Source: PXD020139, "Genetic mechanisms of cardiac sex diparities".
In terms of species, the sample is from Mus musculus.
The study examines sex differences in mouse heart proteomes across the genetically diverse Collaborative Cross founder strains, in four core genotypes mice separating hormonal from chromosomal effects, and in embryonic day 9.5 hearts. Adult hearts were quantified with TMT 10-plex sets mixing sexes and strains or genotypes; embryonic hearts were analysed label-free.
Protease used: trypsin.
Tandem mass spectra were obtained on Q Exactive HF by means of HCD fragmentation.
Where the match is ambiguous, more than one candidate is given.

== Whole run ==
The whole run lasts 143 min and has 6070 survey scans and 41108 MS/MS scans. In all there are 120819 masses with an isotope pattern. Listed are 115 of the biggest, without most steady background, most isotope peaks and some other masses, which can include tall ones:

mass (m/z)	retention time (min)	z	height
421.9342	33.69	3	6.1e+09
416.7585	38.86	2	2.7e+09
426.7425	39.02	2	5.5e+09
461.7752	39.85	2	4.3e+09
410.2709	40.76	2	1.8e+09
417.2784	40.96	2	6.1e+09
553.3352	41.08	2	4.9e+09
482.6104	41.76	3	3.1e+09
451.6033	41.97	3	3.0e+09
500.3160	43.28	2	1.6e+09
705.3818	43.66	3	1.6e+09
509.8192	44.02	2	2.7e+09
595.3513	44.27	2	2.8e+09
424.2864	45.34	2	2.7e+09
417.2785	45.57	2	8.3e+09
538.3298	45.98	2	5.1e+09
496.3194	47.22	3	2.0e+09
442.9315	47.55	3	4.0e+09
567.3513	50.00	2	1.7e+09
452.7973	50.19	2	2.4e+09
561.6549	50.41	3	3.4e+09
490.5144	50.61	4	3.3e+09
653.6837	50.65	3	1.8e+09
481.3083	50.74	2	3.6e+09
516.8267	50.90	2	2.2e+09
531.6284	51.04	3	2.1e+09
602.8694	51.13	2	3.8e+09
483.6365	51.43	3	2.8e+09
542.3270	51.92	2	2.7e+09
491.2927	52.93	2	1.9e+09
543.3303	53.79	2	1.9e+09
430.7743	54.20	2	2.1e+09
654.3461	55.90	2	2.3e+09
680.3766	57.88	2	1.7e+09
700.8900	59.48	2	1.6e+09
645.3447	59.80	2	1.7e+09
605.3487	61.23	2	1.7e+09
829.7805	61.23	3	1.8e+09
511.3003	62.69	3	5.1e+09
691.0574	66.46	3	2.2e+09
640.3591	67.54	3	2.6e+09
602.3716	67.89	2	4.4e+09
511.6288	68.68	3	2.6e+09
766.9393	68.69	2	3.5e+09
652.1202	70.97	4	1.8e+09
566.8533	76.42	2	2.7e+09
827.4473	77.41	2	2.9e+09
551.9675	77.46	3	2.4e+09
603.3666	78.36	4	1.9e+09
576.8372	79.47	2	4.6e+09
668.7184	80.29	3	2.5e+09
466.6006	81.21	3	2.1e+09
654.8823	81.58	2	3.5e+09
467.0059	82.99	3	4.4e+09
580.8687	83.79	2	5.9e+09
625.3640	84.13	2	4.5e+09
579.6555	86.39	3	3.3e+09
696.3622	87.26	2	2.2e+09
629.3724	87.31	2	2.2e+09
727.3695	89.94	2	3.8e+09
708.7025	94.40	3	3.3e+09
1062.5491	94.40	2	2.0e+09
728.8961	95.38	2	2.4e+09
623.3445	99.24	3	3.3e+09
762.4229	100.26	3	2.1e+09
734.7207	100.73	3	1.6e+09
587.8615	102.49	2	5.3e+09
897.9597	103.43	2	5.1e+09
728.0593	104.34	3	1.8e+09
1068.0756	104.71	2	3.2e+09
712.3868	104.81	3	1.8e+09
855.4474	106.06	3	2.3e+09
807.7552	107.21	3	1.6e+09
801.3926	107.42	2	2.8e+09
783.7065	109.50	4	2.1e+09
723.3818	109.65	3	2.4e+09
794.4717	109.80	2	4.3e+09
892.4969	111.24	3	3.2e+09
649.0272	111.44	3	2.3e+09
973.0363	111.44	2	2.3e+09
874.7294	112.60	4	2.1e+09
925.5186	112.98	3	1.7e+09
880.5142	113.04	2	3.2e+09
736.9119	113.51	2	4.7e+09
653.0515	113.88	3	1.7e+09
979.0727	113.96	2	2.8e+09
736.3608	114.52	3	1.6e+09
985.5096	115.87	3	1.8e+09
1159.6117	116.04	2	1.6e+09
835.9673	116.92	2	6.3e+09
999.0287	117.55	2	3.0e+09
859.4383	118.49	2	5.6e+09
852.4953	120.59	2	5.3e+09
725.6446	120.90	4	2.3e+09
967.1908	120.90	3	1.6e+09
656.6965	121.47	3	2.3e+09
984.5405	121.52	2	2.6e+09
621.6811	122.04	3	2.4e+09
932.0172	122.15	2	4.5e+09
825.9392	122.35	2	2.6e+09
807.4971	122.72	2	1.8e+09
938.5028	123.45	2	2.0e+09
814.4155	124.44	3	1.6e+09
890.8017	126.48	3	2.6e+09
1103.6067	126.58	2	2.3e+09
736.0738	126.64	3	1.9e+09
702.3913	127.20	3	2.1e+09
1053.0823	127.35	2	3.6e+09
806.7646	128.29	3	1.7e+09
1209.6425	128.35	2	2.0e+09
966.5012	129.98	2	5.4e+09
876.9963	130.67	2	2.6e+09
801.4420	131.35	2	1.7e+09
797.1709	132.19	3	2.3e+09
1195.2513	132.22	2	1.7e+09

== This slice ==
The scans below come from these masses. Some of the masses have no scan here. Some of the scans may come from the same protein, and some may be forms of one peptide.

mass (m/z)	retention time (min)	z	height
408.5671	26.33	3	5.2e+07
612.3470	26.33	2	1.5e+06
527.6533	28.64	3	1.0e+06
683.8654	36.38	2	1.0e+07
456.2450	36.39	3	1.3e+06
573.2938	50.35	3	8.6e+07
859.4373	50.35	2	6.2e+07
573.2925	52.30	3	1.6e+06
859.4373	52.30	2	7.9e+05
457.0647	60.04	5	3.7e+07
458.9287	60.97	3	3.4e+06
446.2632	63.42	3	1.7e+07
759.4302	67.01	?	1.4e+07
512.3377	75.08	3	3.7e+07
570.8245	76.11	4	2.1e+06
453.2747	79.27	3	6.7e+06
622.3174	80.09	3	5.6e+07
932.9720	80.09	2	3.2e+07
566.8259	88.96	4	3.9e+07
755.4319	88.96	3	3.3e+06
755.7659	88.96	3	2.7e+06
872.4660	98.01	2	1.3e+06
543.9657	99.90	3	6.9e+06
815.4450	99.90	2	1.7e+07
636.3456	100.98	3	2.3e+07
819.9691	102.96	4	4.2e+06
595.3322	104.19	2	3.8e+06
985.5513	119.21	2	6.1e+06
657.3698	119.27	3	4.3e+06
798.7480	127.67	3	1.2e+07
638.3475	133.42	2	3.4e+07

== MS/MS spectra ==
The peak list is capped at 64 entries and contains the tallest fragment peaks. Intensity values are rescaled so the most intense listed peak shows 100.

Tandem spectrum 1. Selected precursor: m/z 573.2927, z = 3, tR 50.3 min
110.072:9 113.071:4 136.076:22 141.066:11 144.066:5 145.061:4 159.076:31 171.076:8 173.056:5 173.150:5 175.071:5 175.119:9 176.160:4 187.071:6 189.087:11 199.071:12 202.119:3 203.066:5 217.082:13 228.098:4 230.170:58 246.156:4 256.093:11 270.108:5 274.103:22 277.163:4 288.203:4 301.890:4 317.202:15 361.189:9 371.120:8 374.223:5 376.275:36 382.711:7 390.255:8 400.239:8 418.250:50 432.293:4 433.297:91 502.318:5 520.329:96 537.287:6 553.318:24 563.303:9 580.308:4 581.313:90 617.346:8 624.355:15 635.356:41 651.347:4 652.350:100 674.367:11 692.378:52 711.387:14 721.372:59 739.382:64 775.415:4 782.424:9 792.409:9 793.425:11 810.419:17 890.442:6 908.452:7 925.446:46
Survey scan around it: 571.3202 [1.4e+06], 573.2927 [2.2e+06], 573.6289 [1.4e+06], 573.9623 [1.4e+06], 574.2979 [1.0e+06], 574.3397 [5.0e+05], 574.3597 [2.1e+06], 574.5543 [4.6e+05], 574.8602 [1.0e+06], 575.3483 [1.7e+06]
Putative peptide: [TMT6plex]-STYASADTGDSGK[TMT6plex]
P(correct): 0.99
Other candidates: n/a
Marked peaks: {"imm Y": 136.076, "internal AS-18": 141.066, "internal SG": 145.061, "internal AS": 159.076, "internal GD": 173.056, "internal DS-28": 175.071, "internal AD": 187.071, "internal DT-28": 189.087, "internal DT-18": 199.071, "internal DS": 203.066, "internal DT": 217.082, "tag ion": 230.170, "internal SAD-18": 256.093, "internal SAD": 274.103, "b1": 317.202, "y1": 376.275, "a2": 390.255, "b2-18": 400.239, "b2": 418.250, "y2": 433.297, "y3-18": 502.318, "y3": 520.329, "a3": 553.318, "b3-18": 563.303, "b3": 581.313, "y4-18": 617.346, "a4": 624.355, "y4": 635.356, "b4": 652.350, "y5-18": 674.367, "y5": 692.378, "a5": 711.387, "b5-18": 721.372, "b5": 739.382, "y6-18": 775.415, "a6": 782.424, "b6-18": 792.409, "y6": 793.425, "b6": 810.419, "y7-18": 890.442, "y7": 908.452, "b7": 925.446}

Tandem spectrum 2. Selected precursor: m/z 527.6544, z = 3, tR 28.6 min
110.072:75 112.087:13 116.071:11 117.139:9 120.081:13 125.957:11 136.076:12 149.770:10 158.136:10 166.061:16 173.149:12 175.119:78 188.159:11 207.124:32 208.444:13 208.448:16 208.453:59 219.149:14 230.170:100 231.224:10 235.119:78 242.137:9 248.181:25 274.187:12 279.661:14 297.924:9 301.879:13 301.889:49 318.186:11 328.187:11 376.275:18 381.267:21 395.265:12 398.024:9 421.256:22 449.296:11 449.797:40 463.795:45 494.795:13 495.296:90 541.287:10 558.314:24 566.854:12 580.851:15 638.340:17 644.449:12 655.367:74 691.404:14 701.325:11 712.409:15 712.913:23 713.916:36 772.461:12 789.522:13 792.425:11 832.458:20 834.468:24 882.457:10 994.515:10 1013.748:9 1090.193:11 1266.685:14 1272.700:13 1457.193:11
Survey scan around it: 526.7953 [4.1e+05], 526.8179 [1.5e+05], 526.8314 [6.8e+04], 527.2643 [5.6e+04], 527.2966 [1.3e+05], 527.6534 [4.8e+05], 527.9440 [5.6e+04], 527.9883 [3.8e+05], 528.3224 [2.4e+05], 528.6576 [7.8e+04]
Putative peptide: [TMT6plex]-K[TMT6plex]TTHPHFVR
P(correct): 0.99
Other candidates: n/a
Marked peaks: {"imm H": 110.072, "imm R-17": 112.087, "imm F": 120.081, "y1": 175.119, "tag ion": 230.170, "y2": 274.187, "y4^2": 279.661, "y5^2": 328.187, "b3^2": 395.265, "y3": 421.256, "b4^2": 463.795, "y4-17": 541.287, "y4": 558.314, "b6^2": 580.851, "y5-17": 638.340, "y5": 655.367, "b3": 789.522, "y6": 792.425, "y8": 994.515}

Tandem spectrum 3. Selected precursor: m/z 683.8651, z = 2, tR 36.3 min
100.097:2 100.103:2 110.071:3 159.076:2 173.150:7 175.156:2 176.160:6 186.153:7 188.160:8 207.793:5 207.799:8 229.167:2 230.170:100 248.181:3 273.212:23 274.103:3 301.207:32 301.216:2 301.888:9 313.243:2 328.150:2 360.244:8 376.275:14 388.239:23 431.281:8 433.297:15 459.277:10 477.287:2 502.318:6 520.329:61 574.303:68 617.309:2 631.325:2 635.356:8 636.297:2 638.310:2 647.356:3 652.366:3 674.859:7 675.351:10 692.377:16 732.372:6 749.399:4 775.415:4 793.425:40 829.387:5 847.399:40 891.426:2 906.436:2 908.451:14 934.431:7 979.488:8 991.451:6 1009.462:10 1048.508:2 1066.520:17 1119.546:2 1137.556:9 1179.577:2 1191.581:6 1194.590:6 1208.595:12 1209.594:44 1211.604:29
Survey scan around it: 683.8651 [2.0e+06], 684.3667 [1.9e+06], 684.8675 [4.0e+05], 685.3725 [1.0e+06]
Relative to scan 1, this peptide measures about 351.14 Da lighter. Shared peaks include that scan's y1, y2, y3, y4, y5, y6 and y7. Moved by the same mass: scan 1's b4 to 301.207 (b1 here), b5 to 388.239 (b2 here), b6 to 459.277 (b3 here), b7 to 574.303 (b4 here).
Putative peptide: [TMT6plex]-ASADTGDSGK[TMT6plex]
P(correct): 0.99
Other candidates: n/a
Marked peaks: {"internal SA": 159.076, "tag ion": 230.170, "a1": 273.212, "internal SAD": 274.103, "b1": 301.207, "a2": 360.244, "y1": 376.275, "b2": 388.239, "a3": 431.281, "y2": 433.297, "b3": 459.277, "y3-18": 502.318, "y3": 520.329, "b4": 574.303, "y4": 635.356, "a5": 647.356, "parent-18^2": 674.859, "b5": 675.351, "y5": 692.377, "b6": 732.372, "y6-18": 775.415, "y6": 793.425, "b7-18": 829.387, "b7": 847.399, "y7-17": 891.426, "a8": 906.436, "y7": 908.451, "b8": 934.431, "y8": 979.488, "b9": 991.451, "y9-18": 1048.508, "y9": 1066.520}

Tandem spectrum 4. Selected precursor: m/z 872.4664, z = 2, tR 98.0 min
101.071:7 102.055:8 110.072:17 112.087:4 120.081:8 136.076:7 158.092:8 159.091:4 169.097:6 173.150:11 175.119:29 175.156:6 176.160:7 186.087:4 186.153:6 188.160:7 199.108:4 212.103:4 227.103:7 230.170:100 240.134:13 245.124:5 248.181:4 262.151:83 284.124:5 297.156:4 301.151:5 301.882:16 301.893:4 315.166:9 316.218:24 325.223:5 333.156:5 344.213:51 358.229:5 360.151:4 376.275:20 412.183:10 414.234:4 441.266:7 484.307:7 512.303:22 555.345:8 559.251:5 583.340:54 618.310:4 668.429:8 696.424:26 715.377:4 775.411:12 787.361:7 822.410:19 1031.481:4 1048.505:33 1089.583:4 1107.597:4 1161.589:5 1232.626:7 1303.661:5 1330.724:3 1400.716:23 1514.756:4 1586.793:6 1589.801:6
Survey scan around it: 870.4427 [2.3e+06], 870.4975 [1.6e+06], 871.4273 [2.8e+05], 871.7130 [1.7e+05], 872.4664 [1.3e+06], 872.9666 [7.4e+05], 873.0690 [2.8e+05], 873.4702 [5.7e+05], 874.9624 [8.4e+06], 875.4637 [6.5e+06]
Putative peptide: [TMT6plex]-NPAAIPEGQFIDSR
P(correct): 0.99
Other candidates: n/a
Marked peaks: {"imm Q": 101.071, "imm E": 102.055, "imm R-17": 112.087, "imm F": 120.081, "y1-17": 158.092, "internal PA": 169.097, "y1": 175.119, "internal GQ": 186.087, "internal PE-28": 199.108, "internal PE": 227.103, "tag ion": 230.170, "internal PAA": 240.134, "y2-17": 245.124, "y2": 262.151, "internal PEG": 284.124, "a1": 316.218, "internal GQF": 333.156, "b1": 344.213, "y3-17": 360.151, "internal PEGQ": 412.183, "b2": 441.266, "a3": 484.307, "b3": 512.303, "a4": 555.345, "internal PEGQF": 559.251, "b4": 583.340, "a5": 668.429, "b5": 696.424, "y7": 822.410, "y9-17": 1031.481, "y9": 1048.505, "b9-18": 1089.583, "b9": 1107.597, "y10": 1161.589, "y11": 1232.626, "y12": 1303.661, "y13": 1400.716}

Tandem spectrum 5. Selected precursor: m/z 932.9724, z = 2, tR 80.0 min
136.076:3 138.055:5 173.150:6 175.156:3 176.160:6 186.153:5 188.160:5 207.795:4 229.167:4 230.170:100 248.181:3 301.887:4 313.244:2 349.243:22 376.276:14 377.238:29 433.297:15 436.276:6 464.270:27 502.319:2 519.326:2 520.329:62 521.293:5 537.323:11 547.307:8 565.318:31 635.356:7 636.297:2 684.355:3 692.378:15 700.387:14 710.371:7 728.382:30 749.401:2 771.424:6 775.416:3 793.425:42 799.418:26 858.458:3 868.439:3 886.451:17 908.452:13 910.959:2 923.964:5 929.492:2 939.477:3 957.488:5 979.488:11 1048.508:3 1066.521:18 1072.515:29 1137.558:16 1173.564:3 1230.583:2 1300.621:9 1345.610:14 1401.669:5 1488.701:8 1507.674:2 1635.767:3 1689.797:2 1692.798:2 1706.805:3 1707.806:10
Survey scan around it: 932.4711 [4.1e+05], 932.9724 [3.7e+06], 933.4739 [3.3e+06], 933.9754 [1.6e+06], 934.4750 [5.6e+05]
Against scan 1, the neutral mass is about 147.07 Da heavier. Recurring here: scan 1's y1, y2, y3, y4, y5, y6 and y7. Moved by the same mass: that scan's b1 to 464.270 (b2 here), b2 to 565.318 (b3 here), b3 to 728.382 (b4 here), b4 to 799.418 (b5 here), b5 to 886.451 (b6 here).
Putative peptide: [TMT6plex]-FSTYASADTGDSGK[TMT6plex]
P(correct): 0.99
Other candidates: n/a
Marked peaks: {"imm Y": 136.076, "tag ion": 230.170, "a1": 349.243, "y1": 376.276, "b1": 377.238, "y2": 433.297, "a2": 436.276, "b2": 464.270, "y3-18": 502.319, "y3": 520.329, "a3": 537.323, "b3-18": 547.307, "b3": 565.318, "y4": 635.356, "y5": 692.378, "a4": 700.387, "b4-18": 710.371, "b4": 728.382, "a5": 771.424, "y6-18": 775.416, "y6": 793.425, "b5": 799.418, "a6": 858.458, "b6-18": 868.439, "b6": 886.451, "y7": 908.452, "parent-18^2": 923.964, "a7": 929.492, "b7-18": 939.477, "b7": 957.488, "y8": 979.488, "y9-18": 1048.508, "y9": 1066.521, "b8": 1072.515, "y10": 1137.558, "b9": 1173.564, "b10": 1230.583, "y11": 1300.621, "b11": 1345.610, "y12": 1401.669, "y13": 1488.701}

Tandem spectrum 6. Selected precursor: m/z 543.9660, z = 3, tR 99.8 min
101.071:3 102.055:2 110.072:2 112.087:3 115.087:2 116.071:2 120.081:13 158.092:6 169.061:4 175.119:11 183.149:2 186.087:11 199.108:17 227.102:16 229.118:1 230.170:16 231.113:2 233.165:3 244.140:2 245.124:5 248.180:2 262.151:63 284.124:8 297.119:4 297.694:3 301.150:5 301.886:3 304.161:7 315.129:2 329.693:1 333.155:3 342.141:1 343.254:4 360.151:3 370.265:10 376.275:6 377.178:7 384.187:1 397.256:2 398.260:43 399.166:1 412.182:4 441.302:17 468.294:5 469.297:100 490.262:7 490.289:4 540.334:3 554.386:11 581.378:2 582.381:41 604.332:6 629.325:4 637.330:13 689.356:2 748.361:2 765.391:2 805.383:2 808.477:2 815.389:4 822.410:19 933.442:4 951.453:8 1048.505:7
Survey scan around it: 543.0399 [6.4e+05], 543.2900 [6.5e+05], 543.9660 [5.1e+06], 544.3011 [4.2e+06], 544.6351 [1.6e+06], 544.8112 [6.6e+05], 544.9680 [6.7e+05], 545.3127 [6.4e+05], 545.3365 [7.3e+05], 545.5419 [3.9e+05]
Compared with scan 4, the neutral mass is about 114.04 Da lighter. Recurring here: scan 4's y1, y2, y7 and y9. Shifted by that mass: that scan's b3 to 398.260 (b2 here), b4 to 469.297 (b3 here), b5 to 582.381 (b4 here).
Putative peptide: [TMT6plex]-PAAIPEGQFIDSR
P(correct): 0.99
Other candidates: n/a
Marked peaks: {"imm Q": 101.071, "imm E": 102.055, "imm R-17": 112.087, "imm F": 120.081, "y1-17": 158.092, "y1": 175.119, "internal GQ": 186.087, "internal PE-28": 199.108, "internal PE": 227.102, "internal ID": 229.118, "tag ion": 230.170, "y2-18": 244.140, "y2-17": 245.124, "y2": 262.151, "internal PEG": 284.124, "internal EGQ-18": 297.119, "internal EGQ": 315.129, "internal GQF": 333.155, "y3-17": 360.151, "a2": 370.265, "y3": 377.178, "b2": 398.260, "internal PEGQ": 412.182, "a3": 441.302, "b3": 469.297, "y4": 490.262, "a4": 554.386, "b4": 582.381, "y5": 637.330, "y6-17": 748.361, "y6": 765.391, "y7-17": 805.383, "b6": 808.477, "y7": 822.410, "y8-18": 933.442, "y8": 951.453, "y9": 1048.505}

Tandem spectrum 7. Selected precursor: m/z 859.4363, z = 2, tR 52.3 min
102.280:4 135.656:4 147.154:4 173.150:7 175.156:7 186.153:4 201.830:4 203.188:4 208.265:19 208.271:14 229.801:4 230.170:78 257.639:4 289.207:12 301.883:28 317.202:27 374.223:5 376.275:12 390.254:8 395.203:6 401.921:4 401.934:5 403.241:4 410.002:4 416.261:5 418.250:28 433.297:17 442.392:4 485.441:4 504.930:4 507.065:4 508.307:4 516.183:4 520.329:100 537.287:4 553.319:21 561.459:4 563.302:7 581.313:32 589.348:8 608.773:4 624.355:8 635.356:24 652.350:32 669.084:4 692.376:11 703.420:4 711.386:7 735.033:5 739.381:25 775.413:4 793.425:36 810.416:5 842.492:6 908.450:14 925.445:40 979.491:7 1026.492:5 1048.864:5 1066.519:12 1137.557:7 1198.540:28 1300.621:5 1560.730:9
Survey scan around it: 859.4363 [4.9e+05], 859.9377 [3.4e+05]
Same neutral mass as scan 1, at another charge, but 2 min later. The peaks in common include that scan's b7, y1, y2, y3, y4, y5, y6 and y7.
Putative peptide: [TMT6plex]-STYASADTGDSGK[TMT6plex]
P(correct): 0.99
Other candidates: n/a
Marked peaks: {"tag ion": 230.170, "a1": 289.207, "b1": 317.202, "y1": 376.275, "a2": 390.254, "b2": 418.250, "y2": 433.297, "y3": 520.329, "a3": 553.319, "b3-18": 563.302, "b3": 581.313, "a4": 624.355, "y4": 635.356, "b4": 652.350, "y5": 692.376, "a5": 711.386, "b5": 739.381, "y6-18": 775.413, "y6": 793.425, "b6": 810.416, "y7": 908.450, "b7": 925.445, "y8": 979.491, "b8": 1026.492, "y9": 1066.519, "y10": 1137.557, "b10": 1198.540, "y11": 1300.621}

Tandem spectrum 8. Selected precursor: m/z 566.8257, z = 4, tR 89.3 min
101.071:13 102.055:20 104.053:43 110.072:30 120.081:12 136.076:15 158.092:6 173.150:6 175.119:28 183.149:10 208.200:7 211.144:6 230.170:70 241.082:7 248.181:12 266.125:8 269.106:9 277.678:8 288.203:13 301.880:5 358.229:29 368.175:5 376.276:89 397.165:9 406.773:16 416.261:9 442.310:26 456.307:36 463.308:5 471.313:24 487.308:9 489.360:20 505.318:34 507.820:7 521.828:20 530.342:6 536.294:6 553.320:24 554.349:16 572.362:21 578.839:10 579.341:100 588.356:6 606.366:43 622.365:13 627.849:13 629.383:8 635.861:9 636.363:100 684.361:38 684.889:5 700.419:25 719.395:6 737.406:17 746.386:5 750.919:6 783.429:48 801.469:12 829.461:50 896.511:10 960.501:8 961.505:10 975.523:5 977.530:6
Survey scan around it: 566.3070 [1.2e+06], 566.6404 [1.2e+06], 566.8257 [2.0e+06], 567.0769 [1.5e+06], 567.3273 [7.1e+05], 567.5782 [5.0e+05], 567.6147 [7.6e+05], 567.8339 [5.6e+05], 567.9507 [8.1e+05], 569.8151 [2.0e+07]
Putative peptide: [TMT6plex]-K[TMT6plex]APGVMDNPLVMHQLR
P(correct): 0.99
Other candidates: n/a
Marked peaks: {"imm Q": 101.071, "imm M": 104.053, "imm H": 110.072, "y1-17": 158.092, "y1": 175.119, "internal PL-28": 183.149, "internal PL": 211.144, "tag ion": 230.170, "internal HQ": 266.125, "internal MH": 269.106, "y2": 288.203, "internal VMH": 368.175, "internal MHQ": 397.165, "b4^2": 406.773, "y3": 416.261, "b5^2": 456.307, "b6^2": 521.828, "y4-17": 536.294, "y4": 553.320, "b7^2": 579.341, "b8-17^2": 627.849, "b8^2": 636.363, "y5": 684.361, "b9^2": 684.889, "y13-18^2": 746.386, "y6": 783.429, "y7": 896.511}

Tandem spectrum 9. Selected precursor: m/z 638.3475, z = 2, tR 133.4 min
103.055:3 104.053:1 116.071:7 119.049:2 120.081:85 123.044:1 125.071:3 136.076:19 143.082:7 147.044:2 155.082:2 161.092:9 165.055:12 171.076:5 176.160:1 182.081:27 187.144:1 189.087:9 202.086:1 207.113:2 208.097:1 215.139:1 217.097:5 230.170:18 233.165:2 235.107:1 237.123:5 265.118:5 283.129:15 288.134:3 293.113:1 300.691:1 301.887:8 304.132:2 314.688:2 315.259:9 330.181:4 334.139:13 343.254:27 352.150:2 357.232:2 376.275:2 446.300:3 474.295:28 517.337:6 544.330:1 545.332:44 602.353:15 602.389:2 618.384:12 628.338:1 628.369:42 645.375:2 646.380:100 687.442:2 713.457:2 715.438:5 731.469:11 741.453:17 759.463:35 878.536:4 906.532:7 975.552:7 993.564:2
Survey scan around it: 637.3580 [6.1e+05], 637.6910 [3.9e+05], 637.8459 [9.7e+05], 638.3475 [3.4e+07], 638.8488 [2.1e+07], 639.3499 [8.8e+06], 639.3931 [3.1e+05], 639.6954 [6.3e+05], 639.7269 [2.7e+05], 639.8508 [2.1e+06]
Putative peptide: [TMT6plex]-LMATLFSTY
P(correct): 0.99
Other candidates: n/a
Marked peaks: {"imm M": 104.053, "imm F": 120.081, "imm Y": 136.076, "internal ST-28": 161.092, "internal ST-18": 171.076, "y1": 182.081, "internal TL-28": 187.144, "internal ST": 189.087, "internal FS-28": 207.113, "internal TL": 215.139, "internal FS-18": 217.097, "tag ion": 230.170, "internal FS": 235.107, "y2-18": 265.118, "y2": 283.129, "internal MAT": 304.132, "a1": 315.259, "b1": 343.254, "y3-18": 352.150, "a2": 446.300, "b2": 474.295, "a3": 517.337, "b3": 545.332, "a4": 618.384, "b4-18": 628.369, "b4": 646.380, "a5": 731.469, "b5-18": 741.453, "b5": 759.463, "a6": 878.536, "b6": 906.532, "b7-18": 975.552, "b7": 993.564}

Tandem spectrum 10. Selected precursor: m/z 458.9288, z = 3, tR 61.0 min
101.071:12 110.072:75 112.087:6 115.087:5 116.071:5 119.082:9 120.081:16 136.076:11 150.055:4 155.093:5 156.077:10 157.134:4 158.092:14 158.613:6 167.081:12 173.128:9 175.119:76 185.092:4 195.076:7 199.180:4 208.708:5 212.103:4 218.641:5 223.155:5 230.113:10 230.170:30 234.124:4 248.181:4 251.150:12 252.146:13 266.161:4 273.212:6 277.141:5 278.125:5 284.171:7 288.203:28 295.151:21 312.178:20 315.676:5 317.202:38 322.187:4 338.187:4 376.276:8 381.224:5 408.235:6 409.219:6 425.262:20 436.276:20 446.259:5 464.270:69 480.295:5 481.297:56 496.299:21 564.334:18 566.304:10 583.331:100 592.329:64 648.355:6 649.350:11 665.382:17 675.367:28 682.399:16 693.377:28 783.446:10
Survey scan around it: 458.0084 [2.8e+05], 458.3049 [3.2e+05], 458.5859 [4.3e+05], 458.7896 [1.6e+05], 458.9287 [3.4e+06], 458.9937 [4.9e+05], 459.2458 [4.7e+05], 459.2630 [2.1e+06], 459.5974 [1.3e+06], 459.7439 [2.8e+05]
Putative peptide: [TMT6plex]-SFQTVSALHR
P(correct): 0.99
Other candidates: n/a
Marked peaks: {"imm Q": 101.071, "imm H": 110.072, "imm R-17": 112.087, "imm F": 120.081, "y1-17": 158.092, "y1": 175.119, "internal QT-18": 212.103, "internal LH-28": 223.155, "internal QT": 230.113, "tag ion": 230.170, "internal LH": 251.150, "y2-17": 295.151, "y2": 312.178, "b1": 317.202, "internal ALH": 322.187, "y3-17": 408.235, "internal SALH": 409.219, "y3": 425.262, "a2": 436.276, "b2-18": 446.259, "b2": 464.270, "y4": 496.299, "a3": 564.334, "y5-17": 566.304, "y5": 583.331, "b3": 592.329, "a4": 665.382, "b4-18": 675.367, "y6": 682.399, "b4": 693.377, "y7": 783.446}

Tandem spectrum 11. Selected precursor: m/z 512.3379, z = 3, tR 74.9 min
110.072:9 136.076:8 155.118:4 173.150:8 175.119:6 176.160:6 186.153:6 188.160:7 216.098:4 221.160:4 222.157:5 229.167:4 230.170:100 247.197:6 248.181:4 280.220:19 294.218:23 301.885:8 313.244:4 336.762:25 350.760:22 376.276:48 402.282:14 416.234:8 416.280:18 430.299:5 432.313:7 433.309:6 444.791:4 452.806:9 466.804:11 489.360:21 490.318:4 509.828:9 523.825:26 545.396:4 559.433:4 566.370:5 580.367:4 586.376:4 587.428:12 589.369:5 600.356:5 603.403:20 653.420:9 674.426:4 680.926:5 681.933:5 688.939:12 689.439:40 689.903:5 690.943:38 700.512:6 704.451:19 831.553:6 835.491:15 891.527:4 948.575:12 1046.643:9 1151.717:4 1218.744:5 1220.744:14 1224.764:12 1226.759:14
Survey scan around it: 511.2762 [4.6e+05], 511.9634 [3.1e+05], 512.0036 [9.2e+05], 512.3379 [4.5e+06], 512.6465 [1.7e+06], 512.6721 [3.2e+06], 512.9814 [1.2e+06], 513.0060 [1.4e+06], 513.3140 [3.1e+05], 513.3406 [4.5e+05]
Putative peptide: [TMT6plex]-K[TMT6plex]LMTNLK[TMT6plex]
P(correct): 0.99
Other candidates: n/a
Marked peaks: {"tag ion": 230.170, "b1^2": 294.218, "b2^2": 350.760, "y1": 376.276, "b3^2": 416.280, "b4^2": 466.804, "y2": 489.360, "b5^2": 523.825, "a1": 559.433, "b6^2": 580.367, "y3-17": 586.376, "b1": 587.428, "y3": 603.403, "b2": 700.512, "y4": 704.451, "b3": 831.553, "y5": 835.491, "y6": 948.575, "b5": 1046.643}

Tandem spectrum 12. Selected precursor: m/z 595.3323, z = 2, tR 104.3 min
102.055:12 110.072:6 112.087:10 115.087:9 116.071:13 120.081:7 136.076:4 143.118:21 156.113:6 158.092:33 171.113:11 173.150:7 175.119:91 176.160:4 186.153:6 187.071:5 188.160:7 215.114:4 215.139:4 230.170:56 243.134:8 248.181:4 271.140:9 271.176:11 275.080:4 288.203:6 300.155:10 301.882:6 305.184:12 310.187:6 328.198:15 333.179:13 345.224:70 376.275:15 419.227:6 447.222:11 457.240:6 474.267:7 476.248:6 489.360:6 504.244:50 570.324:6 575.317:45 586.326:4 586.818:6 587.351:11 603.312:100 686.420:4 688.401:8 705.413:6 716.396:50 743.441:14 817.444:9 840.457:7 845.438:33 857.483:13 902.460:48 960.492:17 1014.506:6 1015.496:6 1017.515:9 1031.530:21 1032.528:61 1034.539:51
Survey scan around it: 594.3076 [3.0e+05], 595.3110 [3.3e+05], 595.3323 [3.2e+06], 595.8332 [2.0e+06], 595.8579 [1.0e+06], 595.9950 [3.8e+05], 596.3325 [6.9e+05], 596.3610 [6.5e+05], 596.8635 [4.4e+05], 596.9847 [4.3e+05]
Putative peptide: [TMT6plex]-CNGVLEGIR
P(correct): 0.99
Other candidates: n/a
Marked peaks: {"imm E": 102.055, "imm R-17": 112.087, "internal GI-28": 143.118, "y1-17": 158.092, "internal GI": 171.113, "y1": 175.119, "internal EG": 187.071, "internal LE-28": 215.139, "tag ion": 230.170, "internal LE": 243.134, "internal NGV": 271.140, "y2-17": 271.176, "y2": 288.203, "internal LEG": 300.155, "a1": 305.184, "y3-17": 328.198, "b1": 333.179, "y3": 345.224, "a2": 419.227, "b2": 447.222, "y4-17": 457.240, "y4": 474.267, "a3": 476.248, "b3": 504.244, "y5-17": 570.324, "a4": 575.317, "parent-18^2": 586.326, "parent-17^2": 586.818, "y5": 587.351, "b4": 603.312, "y6": 686.420, "a5": 688.401, "b5": 716.396, "y7": 743.441, "a6": 817.444, "y8-17": 840.457, "b6": 845.438, "y8": 857.483, "b7": 902.460}

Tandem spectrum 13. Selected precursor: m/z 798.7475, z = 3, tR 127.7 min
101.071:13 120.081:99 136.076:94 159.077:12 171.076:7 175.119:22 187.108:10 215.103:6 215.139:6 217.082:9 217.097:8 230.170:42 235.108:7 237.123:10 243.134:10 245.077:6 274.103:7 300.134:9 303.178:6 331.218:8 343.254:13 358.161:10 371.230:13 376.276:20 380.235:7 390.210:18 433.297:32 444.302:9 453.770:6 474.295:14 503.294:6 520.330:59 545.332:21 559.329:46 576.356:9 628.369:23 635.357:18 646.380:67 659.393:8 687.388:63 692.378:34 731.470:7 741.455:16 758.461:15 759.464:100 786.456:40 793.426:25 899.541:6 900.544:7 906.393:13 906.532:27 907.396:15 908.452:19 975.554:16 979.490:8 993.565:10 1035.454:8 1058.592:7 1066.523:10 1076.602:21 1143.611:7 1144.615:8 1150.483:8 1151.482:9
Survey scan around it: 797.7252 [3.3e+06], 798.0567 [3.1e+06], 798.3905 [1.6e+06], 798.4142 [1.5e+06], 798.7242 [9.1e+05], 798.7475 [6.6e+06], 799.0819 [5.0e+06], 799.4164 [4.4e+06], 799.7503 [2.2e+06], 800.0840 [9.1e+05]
Relative to scan 5, this peptide measures about 529.29 Da heavier. Recurring here: scan 5's y2, y3, y4, y5, y6, y7, y8 and y9. Shifted by that mass: scan 5's b1 to 906.532 (b6 here), b2 to 993.565 (b7 here).
Putative peptide: [TMT6plex]-LMATLFSTYASADTGDSGK[TMT6plex]
P(correct): 0.99
Other candidates: n/a
Marked peaks: {"imm F": 120.081, "imm Y": 136.076, "internal AS": 159.077, "internal TL": 215.139, "internal DT": 217.082, "internal FS-18": 217.097, "tag ion": 230.170, "internal FS": 235.108, "internal SAD": 274.103, "b1": 343.254, "y1": 376.276, "y2": 433.297, "b2": 474.295, "y3": 520.330, "b3": 545.332, "b4-18": 628.369, "y4": 635.357, "b4": 646.380, "y5": 692.378, "a5": 731.470, "b5-18": 741.455, "b5": 759.464, "y6": 793.426, "b6": 906.532, "y7": 908.452, "b7-18": 975.554, "y8": 979.490, "b7": 993.565, "y9": 1066.523, "b8-18": 1076.602}

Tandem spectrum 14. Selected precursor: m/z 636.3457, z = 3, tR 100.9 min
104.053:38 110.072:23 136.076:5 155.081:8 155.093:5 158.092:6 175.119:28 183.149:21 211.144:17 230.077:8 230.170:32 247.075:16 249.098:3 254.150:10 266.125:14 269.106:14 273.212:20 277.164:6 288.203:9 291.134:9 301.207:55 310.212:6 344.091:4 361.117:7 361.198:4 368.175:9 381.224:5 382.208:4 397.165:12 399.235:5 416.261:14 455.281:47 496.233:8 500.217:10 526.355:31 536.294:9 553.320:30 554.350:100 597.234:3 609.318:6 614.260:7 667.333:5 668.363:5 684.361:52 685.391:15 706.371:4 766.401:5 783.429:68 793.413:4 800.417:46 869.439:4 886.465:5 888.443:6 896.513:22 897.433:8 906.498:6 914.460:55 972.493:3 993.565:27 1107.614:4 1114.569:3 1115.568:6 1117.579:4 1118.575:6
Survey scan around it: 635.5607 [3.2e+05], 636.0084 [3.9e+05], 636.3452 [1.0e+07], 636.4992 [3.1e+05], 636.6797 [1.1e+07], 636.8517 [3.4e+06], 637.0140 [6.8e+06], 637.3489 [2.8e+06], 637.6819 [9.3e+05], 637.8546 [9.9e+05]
Compared with scan 8, the neutral mass is about 357.26 Da lighter. Recurring here: scan 8's y1, y2, y3, y4, y5, y6 and y7.
Putative peptide: [TMT6plex]-APGVMDNPLVMHQLR
P(correct): 0.99
Other candidates: n/a
Marked peaks: {"imm M": 104.053, "imm H": 110.072, "internal PG": 155.081, "y1-17": 158.092, "y1": 175.119, "internal PL-28": 183.149, "internal PL": 211.144, "internal DN": 230.077, "tag ion": 230.170, "internal MD": 247.075, "internal PGV": 254.150, "internal HQ": 266.125, "internal MH": 269.106, "a1": 273.212, "y4^2": 277.164, "y2": 288.203, "b1": 301.207, "internal PLV": 310.212, "internal MDN": 361.117, "internal VMH": 368.175, "internal MHQ": 397.165, "y3-17": 399.235, "y3": 416.261, "b3": 455.281, "internal VMHQ": 496.233, "internal PGVMD": 500.217, "a4": 526.355, "y4-17": 536.294, "y4": 553.320, "b4": 554.350, "internal PGVMDN": 614.260, "y5-17": 667.333, "y5": 684.361, "b5": 685.391, "internal PLVMHQ": 706.371, "y6-17": 766.401, "y6": 783.429, "b6": 800.417, "a7": 886.465, "y7": 896.513, "b7-17": 897.433, "b7": 914.460, "y8": 993.565, "y9": 1107.614}

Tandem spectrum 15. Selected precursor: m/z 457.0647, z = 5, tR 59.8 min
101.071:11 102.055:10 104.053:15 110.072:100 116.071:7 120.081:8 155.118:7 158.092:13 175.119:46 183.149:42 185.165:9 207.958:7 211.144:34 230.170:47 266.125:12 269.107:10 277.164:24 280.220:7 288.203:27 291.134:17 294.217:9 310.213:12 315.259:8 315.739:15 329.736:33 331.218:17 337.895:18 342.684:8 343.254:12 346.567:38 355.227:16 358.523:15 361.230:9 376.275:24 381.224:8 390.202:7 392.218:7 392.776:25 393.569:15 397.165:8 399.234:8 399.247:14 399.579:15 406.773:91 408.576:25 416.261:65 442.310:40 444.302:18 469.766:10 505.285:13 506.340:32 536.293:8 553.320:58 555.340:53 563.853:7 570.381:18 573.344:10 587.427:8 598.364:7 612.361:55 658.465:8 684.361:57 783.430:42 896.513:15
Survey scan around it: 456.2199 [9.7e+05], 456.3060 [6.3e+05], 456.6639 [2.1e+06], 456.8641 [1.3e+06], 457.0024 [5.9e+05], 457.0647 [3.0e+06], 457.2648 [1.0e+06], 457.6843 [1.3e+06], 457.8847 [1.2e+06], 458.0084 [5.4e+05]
Putative peptide: [TMT6plex]-K[TMT6plex]APGVMDNP[Oxidation]LVMHQLR at M+1
P(correct): 0.75
Other candidates: [TMT6plex]-K[TMT6plex]APGVM[Oxidation]DNPLVMHQLR at M+1 (prob. 0.10)
The fragments leave the site open.
Marked peaks under the best match: {"imm Q": 101.071, "imm M": 104.053, "imm H": 110.072, "y1-17": 158.092, "y1": 175.119, "tag ion": 230.170, "internal HQ": 266.125, "internal MH": 269.107, "y4^2": 277.164, "y2": 288.203, "b1^2": 294.217, "b2^2": 329.736, "y5^2": 342.684, "y6^2": 392.218, "internal MHQ": 397.165, "y3-17": 399.234, "b4^2": 406.773, "y3": 416.261, "y8^2": 505.285, "y4-17": 536.293, "y4": 553.320, "b1": 587.427, "b2": 658.465, "y5": 684.361, "y6": 783.430, "y7": 896.513}

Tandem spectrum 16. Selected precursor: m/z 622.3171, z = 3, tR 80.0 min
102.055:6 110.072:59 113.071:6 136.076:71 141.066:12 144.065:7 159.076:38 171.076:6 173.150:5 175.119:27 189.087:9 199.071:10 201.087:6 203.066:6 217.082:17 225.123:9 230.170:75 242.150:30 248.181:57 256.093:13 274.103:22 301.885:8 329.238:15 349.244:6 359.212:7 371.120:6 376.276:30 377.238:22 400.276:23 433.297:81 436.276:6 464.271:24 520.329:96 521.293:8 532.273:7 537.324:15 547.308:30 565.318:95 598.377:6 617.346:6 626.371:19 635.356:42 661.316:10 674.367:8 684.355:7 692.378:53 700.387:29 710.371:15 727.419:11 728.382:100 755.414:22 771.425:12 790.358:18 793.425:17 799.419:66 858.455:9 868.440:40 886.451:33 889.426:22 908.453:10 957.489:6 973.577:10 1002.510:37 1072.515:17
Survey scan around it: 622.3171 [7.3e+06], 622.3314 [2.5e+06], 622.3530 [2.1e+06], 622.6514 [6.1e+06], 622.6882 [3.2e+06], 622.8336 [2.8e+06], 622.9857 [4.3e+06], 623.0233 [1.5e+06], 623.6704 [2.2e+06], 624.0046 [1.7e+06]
Same neutral mass as scan 5, in a different charge state and at about the same time. Recurring here: that scan's b8, y1, y2, y3, y4, y5, y6 and y7.
Putative peptide: [TMT6plex]-FSTYASADTGDSGK[TMT6plex]
P(correct): 0.99
Other candidates: n/a
Marked peaks: {"imm Y": 136.076, "internal AS-18": 141.066, "internal AS": 159.076, "internal ST-18": 171.076, "internal ST": 189.087, "internal DT-18": 199.071, "internal DS": 203.066, "internal DT": 217.082, "tag ion": 230.170, "internal SAD-18": 256.093, "internal SAD": 274.103, "a1": 349.244, "y1": 376.276, "b1": 377.238, "y2": 433.297, "a2": 436.276, "b2": 464.271, "y3": 520.329, "a3": 537.324, "b3-18": 547.308, "b3": 565.318, "y4-18": 617.346, "y4": 635.356, "y5-18": 674.367, "y5": 692.378, "a4": 700.387, "b4-18": 710.371, "b4": 728.382, "a5": 771.425, "y6": 793.425, "b5": 799.419, "a6": 858.455, "b6-18": 868.440, "b6": 886.451, "y7": 908.453, "b7": 957.489, "b8": 1072.515}

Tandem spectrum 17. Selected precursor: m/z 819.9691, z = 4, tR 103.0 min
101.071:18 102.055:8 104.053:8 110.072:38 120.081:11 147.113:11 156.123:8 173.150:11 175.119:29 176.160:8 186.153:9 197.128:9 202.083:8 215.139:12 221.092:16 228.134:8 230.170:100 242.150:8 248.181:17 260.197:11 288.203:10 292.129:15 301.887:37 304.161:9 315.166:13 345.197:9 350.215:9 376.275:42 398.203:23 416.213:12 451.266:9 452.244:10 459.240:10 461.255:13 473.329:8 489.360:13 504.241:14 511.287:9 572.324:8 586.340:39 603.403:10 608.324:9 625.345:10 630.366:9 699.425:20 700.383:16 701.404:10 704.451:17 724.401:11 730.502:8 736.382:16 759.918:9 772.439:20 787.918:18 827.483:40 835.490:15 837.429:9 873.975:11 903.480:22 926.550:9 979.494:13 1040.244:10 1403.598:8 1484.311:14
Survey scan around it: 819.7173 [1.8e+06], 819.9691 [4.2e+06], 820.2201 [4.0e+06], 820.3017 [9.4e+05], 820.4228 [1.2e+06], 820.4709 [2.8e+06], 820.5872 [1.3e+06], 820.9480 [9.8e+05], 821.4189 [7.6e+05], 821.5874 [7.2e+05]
Putative peptide: [TMT6plex]-GSSFQTVSALHRENLNK[TMT6plex]LMTNLK[TMT6plex] at M+1
P(correct): 0.85
Other candidates: n/a
Marked peaks: {"imm Q": 101.071, "imm E": 102.055, "imm M": 104.053, "imm H": 110.072, "imm F": 120.081, "tag ion": 230.170, "y1": 376.275, "internal QTVS": 416.213, "b3": 461.255, "y2": 489.360, "y3": 603.403, "b4": 608.324, "y4": 704.451, "b5": 736.382, "y5": 835.490, "b6": 837.429}

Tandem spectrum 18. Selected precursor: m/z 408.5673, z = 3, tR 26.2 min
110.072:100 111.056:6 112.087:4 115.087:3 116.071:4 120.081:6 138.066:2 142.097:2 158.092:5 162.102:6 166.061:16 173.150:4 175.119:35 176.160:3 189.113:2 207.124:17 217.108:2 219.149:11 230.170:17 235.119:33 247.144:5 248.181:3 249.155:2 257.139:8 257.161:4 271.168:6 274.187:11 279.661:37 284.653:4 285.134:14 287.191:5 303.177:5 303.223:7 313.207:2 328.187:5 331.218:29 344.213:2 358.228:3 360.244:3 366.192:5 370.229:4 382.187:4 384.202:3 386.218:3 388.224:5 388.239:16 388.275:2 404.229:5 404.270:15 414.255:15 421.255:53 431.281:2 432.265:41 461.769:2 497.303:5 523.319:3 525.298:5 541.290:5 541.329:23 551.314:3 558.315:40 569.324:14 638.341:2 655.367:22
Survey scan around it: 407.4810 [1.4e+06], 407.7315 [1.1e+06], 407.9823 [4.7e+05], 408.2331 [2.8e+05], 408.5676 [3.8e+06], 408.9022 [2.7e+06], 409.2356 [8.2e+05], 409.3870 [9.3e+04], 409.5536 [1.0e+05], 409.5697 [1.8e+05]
Relative to scan 2, the neutral mass is about 357.26 Da lighter. Recurring here: that scan's y1, y2, y3, y4, y4^2, y5 and y5^2. Shifted by that mass: scan 2's b3 to 432.265 (b2 here).
Putative peptide: [TMT6plex]-TTHPHFVR
P(correct): 0.99
Other candidates: n/a
Marked peaks: {"imm H": 110.072, "imm R-17": 112.087, "imm F": 120.081, "y1-17": 158.092, "y1": 175.119, "internal HP-28": 207.124, "internal FV-28": 219.149, "tag ion": 230.170, "internal HP": 235.119, "internal FV": 247.144, "internal HF-28": 257.139, "y2-17": 257.161, "y2": 274.187, "y4^2": 279.661, "internal HF": 285.134, "a1": 303.223, "y5^2": 328.187, "b1": 331.218, "internal PHF": 382.187, "internal HFV": 384.202, "y3-17": 404.229, "a2": 404.270, "b2-18": 414.255, "y3": 421.255, "b2": 432.265, "y4-17": 541.290, "a3": 541.329, "b3-18": 551.314, "y4": 558.315, "b3": 569.324, "y5-17": 638.341, "y5": 655.367}

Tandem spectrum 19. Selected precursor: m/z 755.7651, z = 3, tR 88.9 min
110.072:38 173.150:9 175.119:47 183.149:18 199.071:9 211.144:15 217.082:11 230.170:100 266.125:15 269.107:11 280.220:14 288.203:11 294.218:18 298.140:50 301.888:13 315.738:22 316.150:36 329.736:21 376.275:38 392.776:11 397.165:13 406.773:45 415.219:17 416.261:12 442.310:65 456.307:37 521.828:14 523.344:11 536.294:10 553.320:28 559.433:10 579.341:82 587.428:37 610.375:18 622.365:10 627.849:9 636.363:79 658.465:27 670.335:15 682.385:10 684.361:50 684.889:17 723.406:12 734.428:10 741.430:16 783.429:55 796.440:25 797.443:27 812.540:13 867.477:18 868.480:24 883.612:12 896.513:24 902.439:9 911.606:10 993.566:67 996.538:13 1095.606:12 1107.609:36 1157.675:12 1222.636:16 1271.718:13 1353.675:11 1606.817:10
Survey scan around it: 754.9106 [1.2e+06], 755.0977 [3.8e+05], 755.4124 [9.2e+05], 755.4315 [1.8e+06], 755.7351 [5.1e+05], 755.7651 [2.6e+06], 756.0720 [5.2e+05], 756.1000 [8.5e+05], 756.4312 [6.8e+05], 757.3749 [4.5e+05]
Putative peptide: [TMT6plex]-K[TMT6plex]APGVMDNPLVMHQLR at M+1
P(correct): 0.99
Other candidates: n/a
Marked peaks: {"imm H": 110.072, "y1": 175.119, "internal PL-28": 183.149, "internal PL": 211.144, "tag ion": 230.170, "internal HQ": 266.125, "internal MH": 269.107, "y2": 288.203, "b1^2": 294.218, "b2^2": 329.736, "internal MHQ": 397.165, "b4^2": 406.773, "y3": 416.261, "b5^2": 456.307, "b6^2": 521.828, "y4-17": 536.294, "y4": 553.320, "a1": 559.433, "b7^2": 579.341, "b1": 587.428, "b8-17^2": 627.849, "b8^2": 636.363, "b2": 658.465, "y5": 684.361, "b9^2": 684.889, "b10^2": 741.430, "y6": 783.429, "b4": 812.540, "a5": 883.612, "y7": 896.513, "b5": 911.606, "y8": 993.566, "y9": 1107.609, "b7": 1157.675, "y10": 1222.636, "b8": 1271.718, "y11": 1353.675, "y14": 1606.817}

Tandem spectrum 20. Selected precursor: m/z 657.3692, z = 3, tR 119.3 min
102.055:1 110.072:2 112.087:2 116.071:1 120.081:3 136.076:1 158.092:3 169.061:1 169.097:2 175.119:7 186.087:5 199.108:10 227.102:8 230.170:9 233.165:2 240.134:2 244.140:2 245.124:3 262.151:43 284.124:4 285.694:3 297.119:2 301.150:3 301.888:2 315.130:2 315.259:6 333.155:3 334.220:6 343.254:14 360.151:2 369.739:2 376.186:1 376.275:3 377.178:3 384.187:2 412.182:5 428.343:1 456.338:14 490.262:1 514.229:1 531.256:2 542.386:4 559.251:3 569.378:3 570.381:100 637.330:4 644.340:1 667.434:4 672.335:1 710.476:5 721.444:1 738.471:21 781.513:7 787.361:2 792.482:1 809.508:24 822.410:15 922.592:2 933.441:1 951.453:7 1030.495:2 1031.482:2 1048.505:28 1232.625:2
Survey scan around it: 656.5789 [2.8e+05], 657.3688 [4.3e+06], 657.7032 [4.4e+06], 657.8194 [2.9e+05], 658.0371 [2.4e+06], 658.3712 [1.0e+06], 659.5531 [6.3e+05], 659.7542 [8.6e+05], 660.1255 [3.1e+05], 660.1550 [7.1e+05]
Relative to scan 4, the neutral mass is about 226.17 Da heavier. Recurring here: scan 4's y1, y2, y7, y9 and y11. Moved by the same mass: that scan's b1 to 570.381 (b3 here), b2 to 667.434 (b4 here), b3 to 738.471 (b5 here), b4 to 809.508 (b6 here), b5 to 922.592 (b7 here).
Putative peptide: [TMT6plex]-ILNPAAIPEGQFIDSR
P(correct): 0.99
Other candidates: n/a
Marked peaks: {"imm E": 102.055, "imm R-17": 112.087, "imm F": 120.081, "y1-17": 158.092, "internal PA": 169.097, "y1": 175.119, "internal GQ": 186.087, "internal PE-28": 199.108, "internal PE": 227.102, "tag ion": 230.170, "internal PAA": 240.134, "y2-18": 244.140, "y2-17": 245.124, "y2": 262.151, "internal PEG": 284.124, "internal EGQ-18": 297.119, "internal EGQ": 315.130, "a1": 315.259, "internal GQF": 333.155, "b1": 343.254, "y3-17": 360.151, "internal FID": 376.186, "y3": 377.178, "internal PEGQ": 412.182, "a2": 428.343, "b2": 456.338, "y4": 490.262, "a3": 542.386, "internal PEGQF": 559.251, "b3": 570.381, "y5": 637.330, "b4": 667.434, "internal PEGQFI": 672.335, "a5": 710.476, "b5-17": 721.444, "b5": 738.471, "a6": 781.513, "b6-17": 792.482, "b6": 809.508, "y7": 822.410, "b7": 922.592, "y8-18": 933.441, "y8": 951.453, "y9-18": 1030.495, "y9-17": 1031.482, "y9": 1048.505, "y11": 1232.625}

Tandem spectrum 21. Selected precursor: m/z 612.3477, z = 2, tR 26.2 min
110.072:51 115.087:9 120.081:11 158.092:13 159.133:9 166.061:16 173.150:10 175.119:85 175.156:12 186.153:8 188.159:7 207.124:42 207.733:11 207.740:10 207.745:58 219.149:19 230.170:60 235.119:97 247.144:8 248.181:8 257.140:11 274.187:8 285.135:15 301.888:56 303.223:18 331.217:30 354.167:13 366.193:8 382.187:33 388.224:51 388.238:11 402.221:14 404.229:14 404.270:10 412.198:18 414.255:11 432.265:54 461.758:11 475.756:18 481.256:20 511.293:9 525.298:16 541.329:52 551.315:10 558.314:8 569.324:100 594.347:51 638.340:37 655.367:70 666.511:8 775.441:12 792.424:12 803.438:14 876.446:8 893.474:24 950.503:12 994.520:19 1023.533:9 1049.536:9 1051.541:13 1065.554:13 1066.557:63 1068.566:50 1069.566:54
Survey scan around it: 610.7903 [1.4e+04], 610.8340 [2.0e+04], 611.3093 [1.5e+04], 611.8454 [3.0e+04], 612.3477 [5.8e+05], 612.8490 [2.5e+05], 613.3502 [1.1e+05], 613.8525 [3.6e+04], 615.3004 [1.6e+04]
The same neutral mass as scan 18, at another charge and at about the same time. The peaks in common include that scan's b1, b2, b3, y1, y2, y4 and y5.
Putative peptide: [TMT6plex]-TTHPHFVR
P(correct): 0.99
Other candidates: n/a
Marked peaks: {"imm H": 110.072, "imm F": 120.081, "y1-17": 158.092, "y1": 175.119, "internal HP-28": 207.124, "internal FV-28": 219.149, "tag ion": 230.170, "internal HP": 235.119, "internal FV": 247.144, "internal HF-28": 257.140, "y2": 274.187, "internal HF": 285.135, "a1": 303.223, "b1": 331.217, "internal PHF": 382.187, "b5^2": 402.221, "y3-17": 404.229, "a2": 404.270, "b2-18": 414.255, "b2": 432.265, "b6^2": 475.756, "internal PHFV": 481.256, "a3": 541.329, "b3-18": 551.315, "y4": 558.314, "b3": 569.324, "y5-17": 638.340, "y5": 655.367, "a5": 775.441, "y6": 792.424, "b5": 803.438, "y7-17": 876.446, "y7": 893.474, "b6": 950.503}

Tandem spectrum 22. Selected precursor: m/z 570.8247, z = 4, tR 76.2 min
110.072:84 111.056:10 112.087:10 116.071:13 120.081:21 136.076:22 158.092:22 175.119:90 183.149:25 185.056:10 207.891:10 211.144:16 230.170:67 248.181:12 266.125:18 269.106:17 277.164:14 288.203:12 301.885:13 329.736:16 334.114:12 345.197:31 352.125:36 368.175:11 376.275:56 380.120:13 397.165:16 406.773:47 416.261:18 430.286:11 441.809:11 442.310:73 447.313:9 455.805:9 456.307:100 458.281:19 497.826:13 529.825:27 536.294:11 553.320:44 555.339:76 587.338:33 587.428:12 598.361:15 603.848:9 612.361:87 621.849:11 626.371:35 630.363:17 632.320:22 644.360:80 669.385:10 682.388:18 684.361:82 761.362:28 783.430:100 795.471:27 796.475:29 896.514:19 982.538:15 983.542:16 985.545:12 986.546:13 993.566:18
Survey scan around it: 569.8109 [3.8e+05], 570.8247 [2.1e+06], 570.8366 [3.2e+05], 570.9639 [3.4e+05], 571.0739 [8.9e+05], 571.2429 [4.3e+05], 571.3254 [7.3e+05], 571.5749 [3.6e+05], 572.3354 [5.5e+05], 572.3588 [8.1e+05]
Compared with scan 8, this peptide measures about 16.00 Da heavier. Shared peaks include that scan's b5^2, y1, y2, y3, y4, y5, y6 and y7. Shifted by that mass, divided by the ion's charge: scan 8's b6^2 to 529.825, b7^2 to 587.338, b8^2 to 644.360.
Putative peptide: [TMT6plex]-K[TMT6plex]APGVM[Oxidation]DNPLVMHQLR
P(correct): 0.99
Other candidates: n/a
Marked peaks: {"imm H": 110.072, "imm R-17": 112.087, "y1-17": 158.092, "y1": 175.119, "internal PL-28": 183.149, "internal PL": 211.144, "tag ion": 230.170, "internal HQ": 266.125, "internal MH": 269.106, "y4^2": 277.164, "y2": 288.203, "b2^2": 329.736, "internal VMH": 368.175, "internal MHQ": 397.165, "b4^2": 406.773, "y3": 416.261, "b5^2": 456.307, "b6^2": 529.825, "y4-17": 536.294, "y4": 553.320, "b7^2": 587.338, "b1": 587.428, "b8^2": 644.360, "y5": 684.361, "y6": 783.430, "y7": 896.514, "y8": 993.566}

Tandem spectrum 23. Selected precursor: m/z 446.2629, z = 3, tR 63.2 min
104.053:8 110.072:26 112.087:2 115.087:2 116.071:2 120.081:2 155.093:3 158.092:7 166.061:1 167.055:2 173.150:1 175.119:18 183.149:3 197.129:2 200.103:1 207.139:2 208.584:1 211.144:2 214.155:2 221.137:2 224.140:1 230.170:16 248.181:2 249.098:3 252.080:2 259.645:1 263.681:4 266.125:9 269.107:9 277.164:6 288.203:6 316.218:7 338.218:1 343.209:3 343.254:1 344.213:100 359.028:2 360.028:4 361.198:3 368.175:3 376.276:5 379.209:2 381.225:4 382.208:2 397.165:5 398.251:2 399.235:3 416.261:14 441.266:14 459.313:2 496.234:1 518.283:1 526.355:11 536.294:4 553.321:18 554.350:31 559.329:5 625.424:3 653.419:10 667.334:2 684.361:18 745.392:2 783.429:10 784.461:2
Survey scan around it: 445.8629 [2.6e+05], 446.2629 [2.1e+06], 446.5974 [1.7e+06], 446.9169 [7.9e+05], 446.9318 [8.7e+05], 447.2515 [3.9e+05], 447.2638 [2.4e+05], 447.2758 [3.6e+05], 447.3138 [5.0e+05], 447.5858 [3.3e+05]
Against scan 14, this peptide measures about 570.25 Da lighter. Shared peaks include that scan's y1, y2, y3, y4, y4^2, y5 and y6. Moved by the same mass: scan 14's b7 to 344.213 (b1 here).
Putative peptide: [TMT6plex]-NPLVMHQLR
P(correct): 0.99
Other candidates: n/a
Marked peaks: {"imm M": 104.053, "imm H": 110.072, "imm R-17": 112.087, "y1-17": 158.092, "y1": 175.119, "internal PL-28": 183.149, "internal PL": 211.144, "tag ion": 230.170, "internal HQ": 266.125, "internal MH": 269.107, "y4^2": 277.164, "y2": 288.203, "a1": 316.218, "b1": 344.213, "internal VMH": 368.175, "internal HQL": 379.209, "internal MHQ": 397.165, "y3-18": 398.251, "y3-17": 399.235, "y3": 416.261, "b2": 441.266, "internal VMHQ": 496.234, "a3": 526.355, "y4-17": 536.294, "y4": 553.321, "b3": 554.350, "a4": 625.424, "b4": 653.419, "y5-17": 667.334, "y5": 684.361, "y6": 783.429, "b5": 784.461}

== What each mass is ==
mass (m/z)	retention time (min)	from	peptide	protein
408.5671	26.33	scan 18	[TMT6plex]-TTHPHFVR	Myh6 (or a close relative)
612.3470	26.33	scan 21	[TMT6plex]-TTHPHFVR	Myh6 (or a close relative)
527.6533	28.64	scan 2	[TMT6plex]-K[TMT6plex]TTHPHFVR	Myh6
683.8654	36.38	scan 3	[TMT6plex]-ASADTGDSGK[TMT6plex]	Myh6
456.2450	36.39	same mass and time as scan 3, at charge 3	[TMT6plex]-ASADTGDSGK[TMT6plex]	Myh6
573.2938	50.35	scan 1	[TMT6plex]-STYASADTGDSGK[TMT6plex]	Myh6
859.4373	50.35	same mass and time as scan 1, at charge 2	[TMT6plex]-STYASADTGDSGK[TMT6plex]	Myh6
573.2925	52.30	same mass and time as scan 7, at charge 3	[TMT6plex]-STYASADTGDSGK[TMT6plex]	Myh6
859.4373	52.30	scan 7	[TMT6plex]-STYASADTGDSGK[TMT6plex]	Myh6
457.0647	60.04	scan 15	[TMT6plex]-K[TMT6plex]APGVMDNP[Oxidation]LVMHQLR at M+1 (site uncertain)	Myh6
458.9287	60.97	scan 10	[TMT6plex]-SFQTVSALHR	Myh6 (or a close relative)
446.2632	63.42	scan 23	[TMT6plex]-NPLVMHQLR	Myh6 (or a close relative)
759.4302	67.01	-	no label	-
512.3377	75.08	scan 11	[TMT6plex]-K[TMT6plex]LMTNLK[TMT6plex]	Myh6 (or a close relative)
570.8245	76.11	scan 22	[TMT6plex]-K[TMT6plex]APGVM[Oxidation]DNPLVMHQLR	Myh6
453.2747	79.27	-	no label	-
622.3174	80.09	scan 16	[TMT6plex]-FSTYASADTGDSGK[TMT6plex]	Myh6
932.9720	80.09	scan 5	[TMT6plex]-FSTYASADTGDSGK[TMT6plex]	Myh6
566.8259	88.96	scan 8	[TMT6plex]-K[TMT6plex]APGVMDNPLVMHQLR	Myh6
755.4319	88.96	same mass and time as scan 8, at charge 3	[TMT6plex]-K[TMT6plex]APGVMDNPLVMHQLR	Myh6
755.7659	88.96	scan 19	[TMT6plex]-K[TMT6plex]APGVMDNPLVMHQLR at M+1	Myh6
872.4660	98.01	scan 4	[TMT6plex]-NPAAIPEGQFIDSR	Myh6 (or a close relative)
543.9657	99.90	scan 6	[TMT6plex]-PAAIPEGQFIDSR	Myh6 (or a close relative)
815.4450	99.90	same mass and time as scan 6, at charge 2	[TMT6plex]-PAAIPEGQFIDSR	Myh6 (or a close relative)
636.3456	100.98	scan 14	[TMT6plex]-APGVMDNPLVMHQLR	Myh6
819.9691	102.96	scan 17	[TMT6plex]-GSSFQTVSALHRENLNK[TMT6plex]LMTNLK[TMT6plex] at M+1	Myh6
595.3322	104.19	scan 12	[TMT6plex]-CNGVLEGIR	Myh6 (or a close relative)
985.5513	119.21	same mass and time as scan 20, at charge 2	[TMT6plex]-ILNPAAIPEGQFIDSR	Myh6 (or a close relative)
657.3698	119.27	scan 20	[TMT6plex]-ILNPAAIPEGQFIDSR	Myh6 (or a close relative)
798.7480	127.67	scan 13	[TMT6plex]-LMATLFSTYASADTGDSGK[TMT6plex]	Myh6
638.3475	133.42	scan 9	[TMT6plex]-LMATLFSTY	Myh6

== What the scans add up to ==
- Scans 1, 2, 3, 4, 5, 6, 7, 8, 9, 10, 11, 12, 13, 14, 15, 16, 17, 18, 19, 20, 21, 22 and 23: 17 peptides of Myosin-6 (Myh6, Q02566). These scans cover residues 617-635, 643-673, 681-705 and 726-741 of its 1938 residues. 8 of the peptides could also come from a close relative.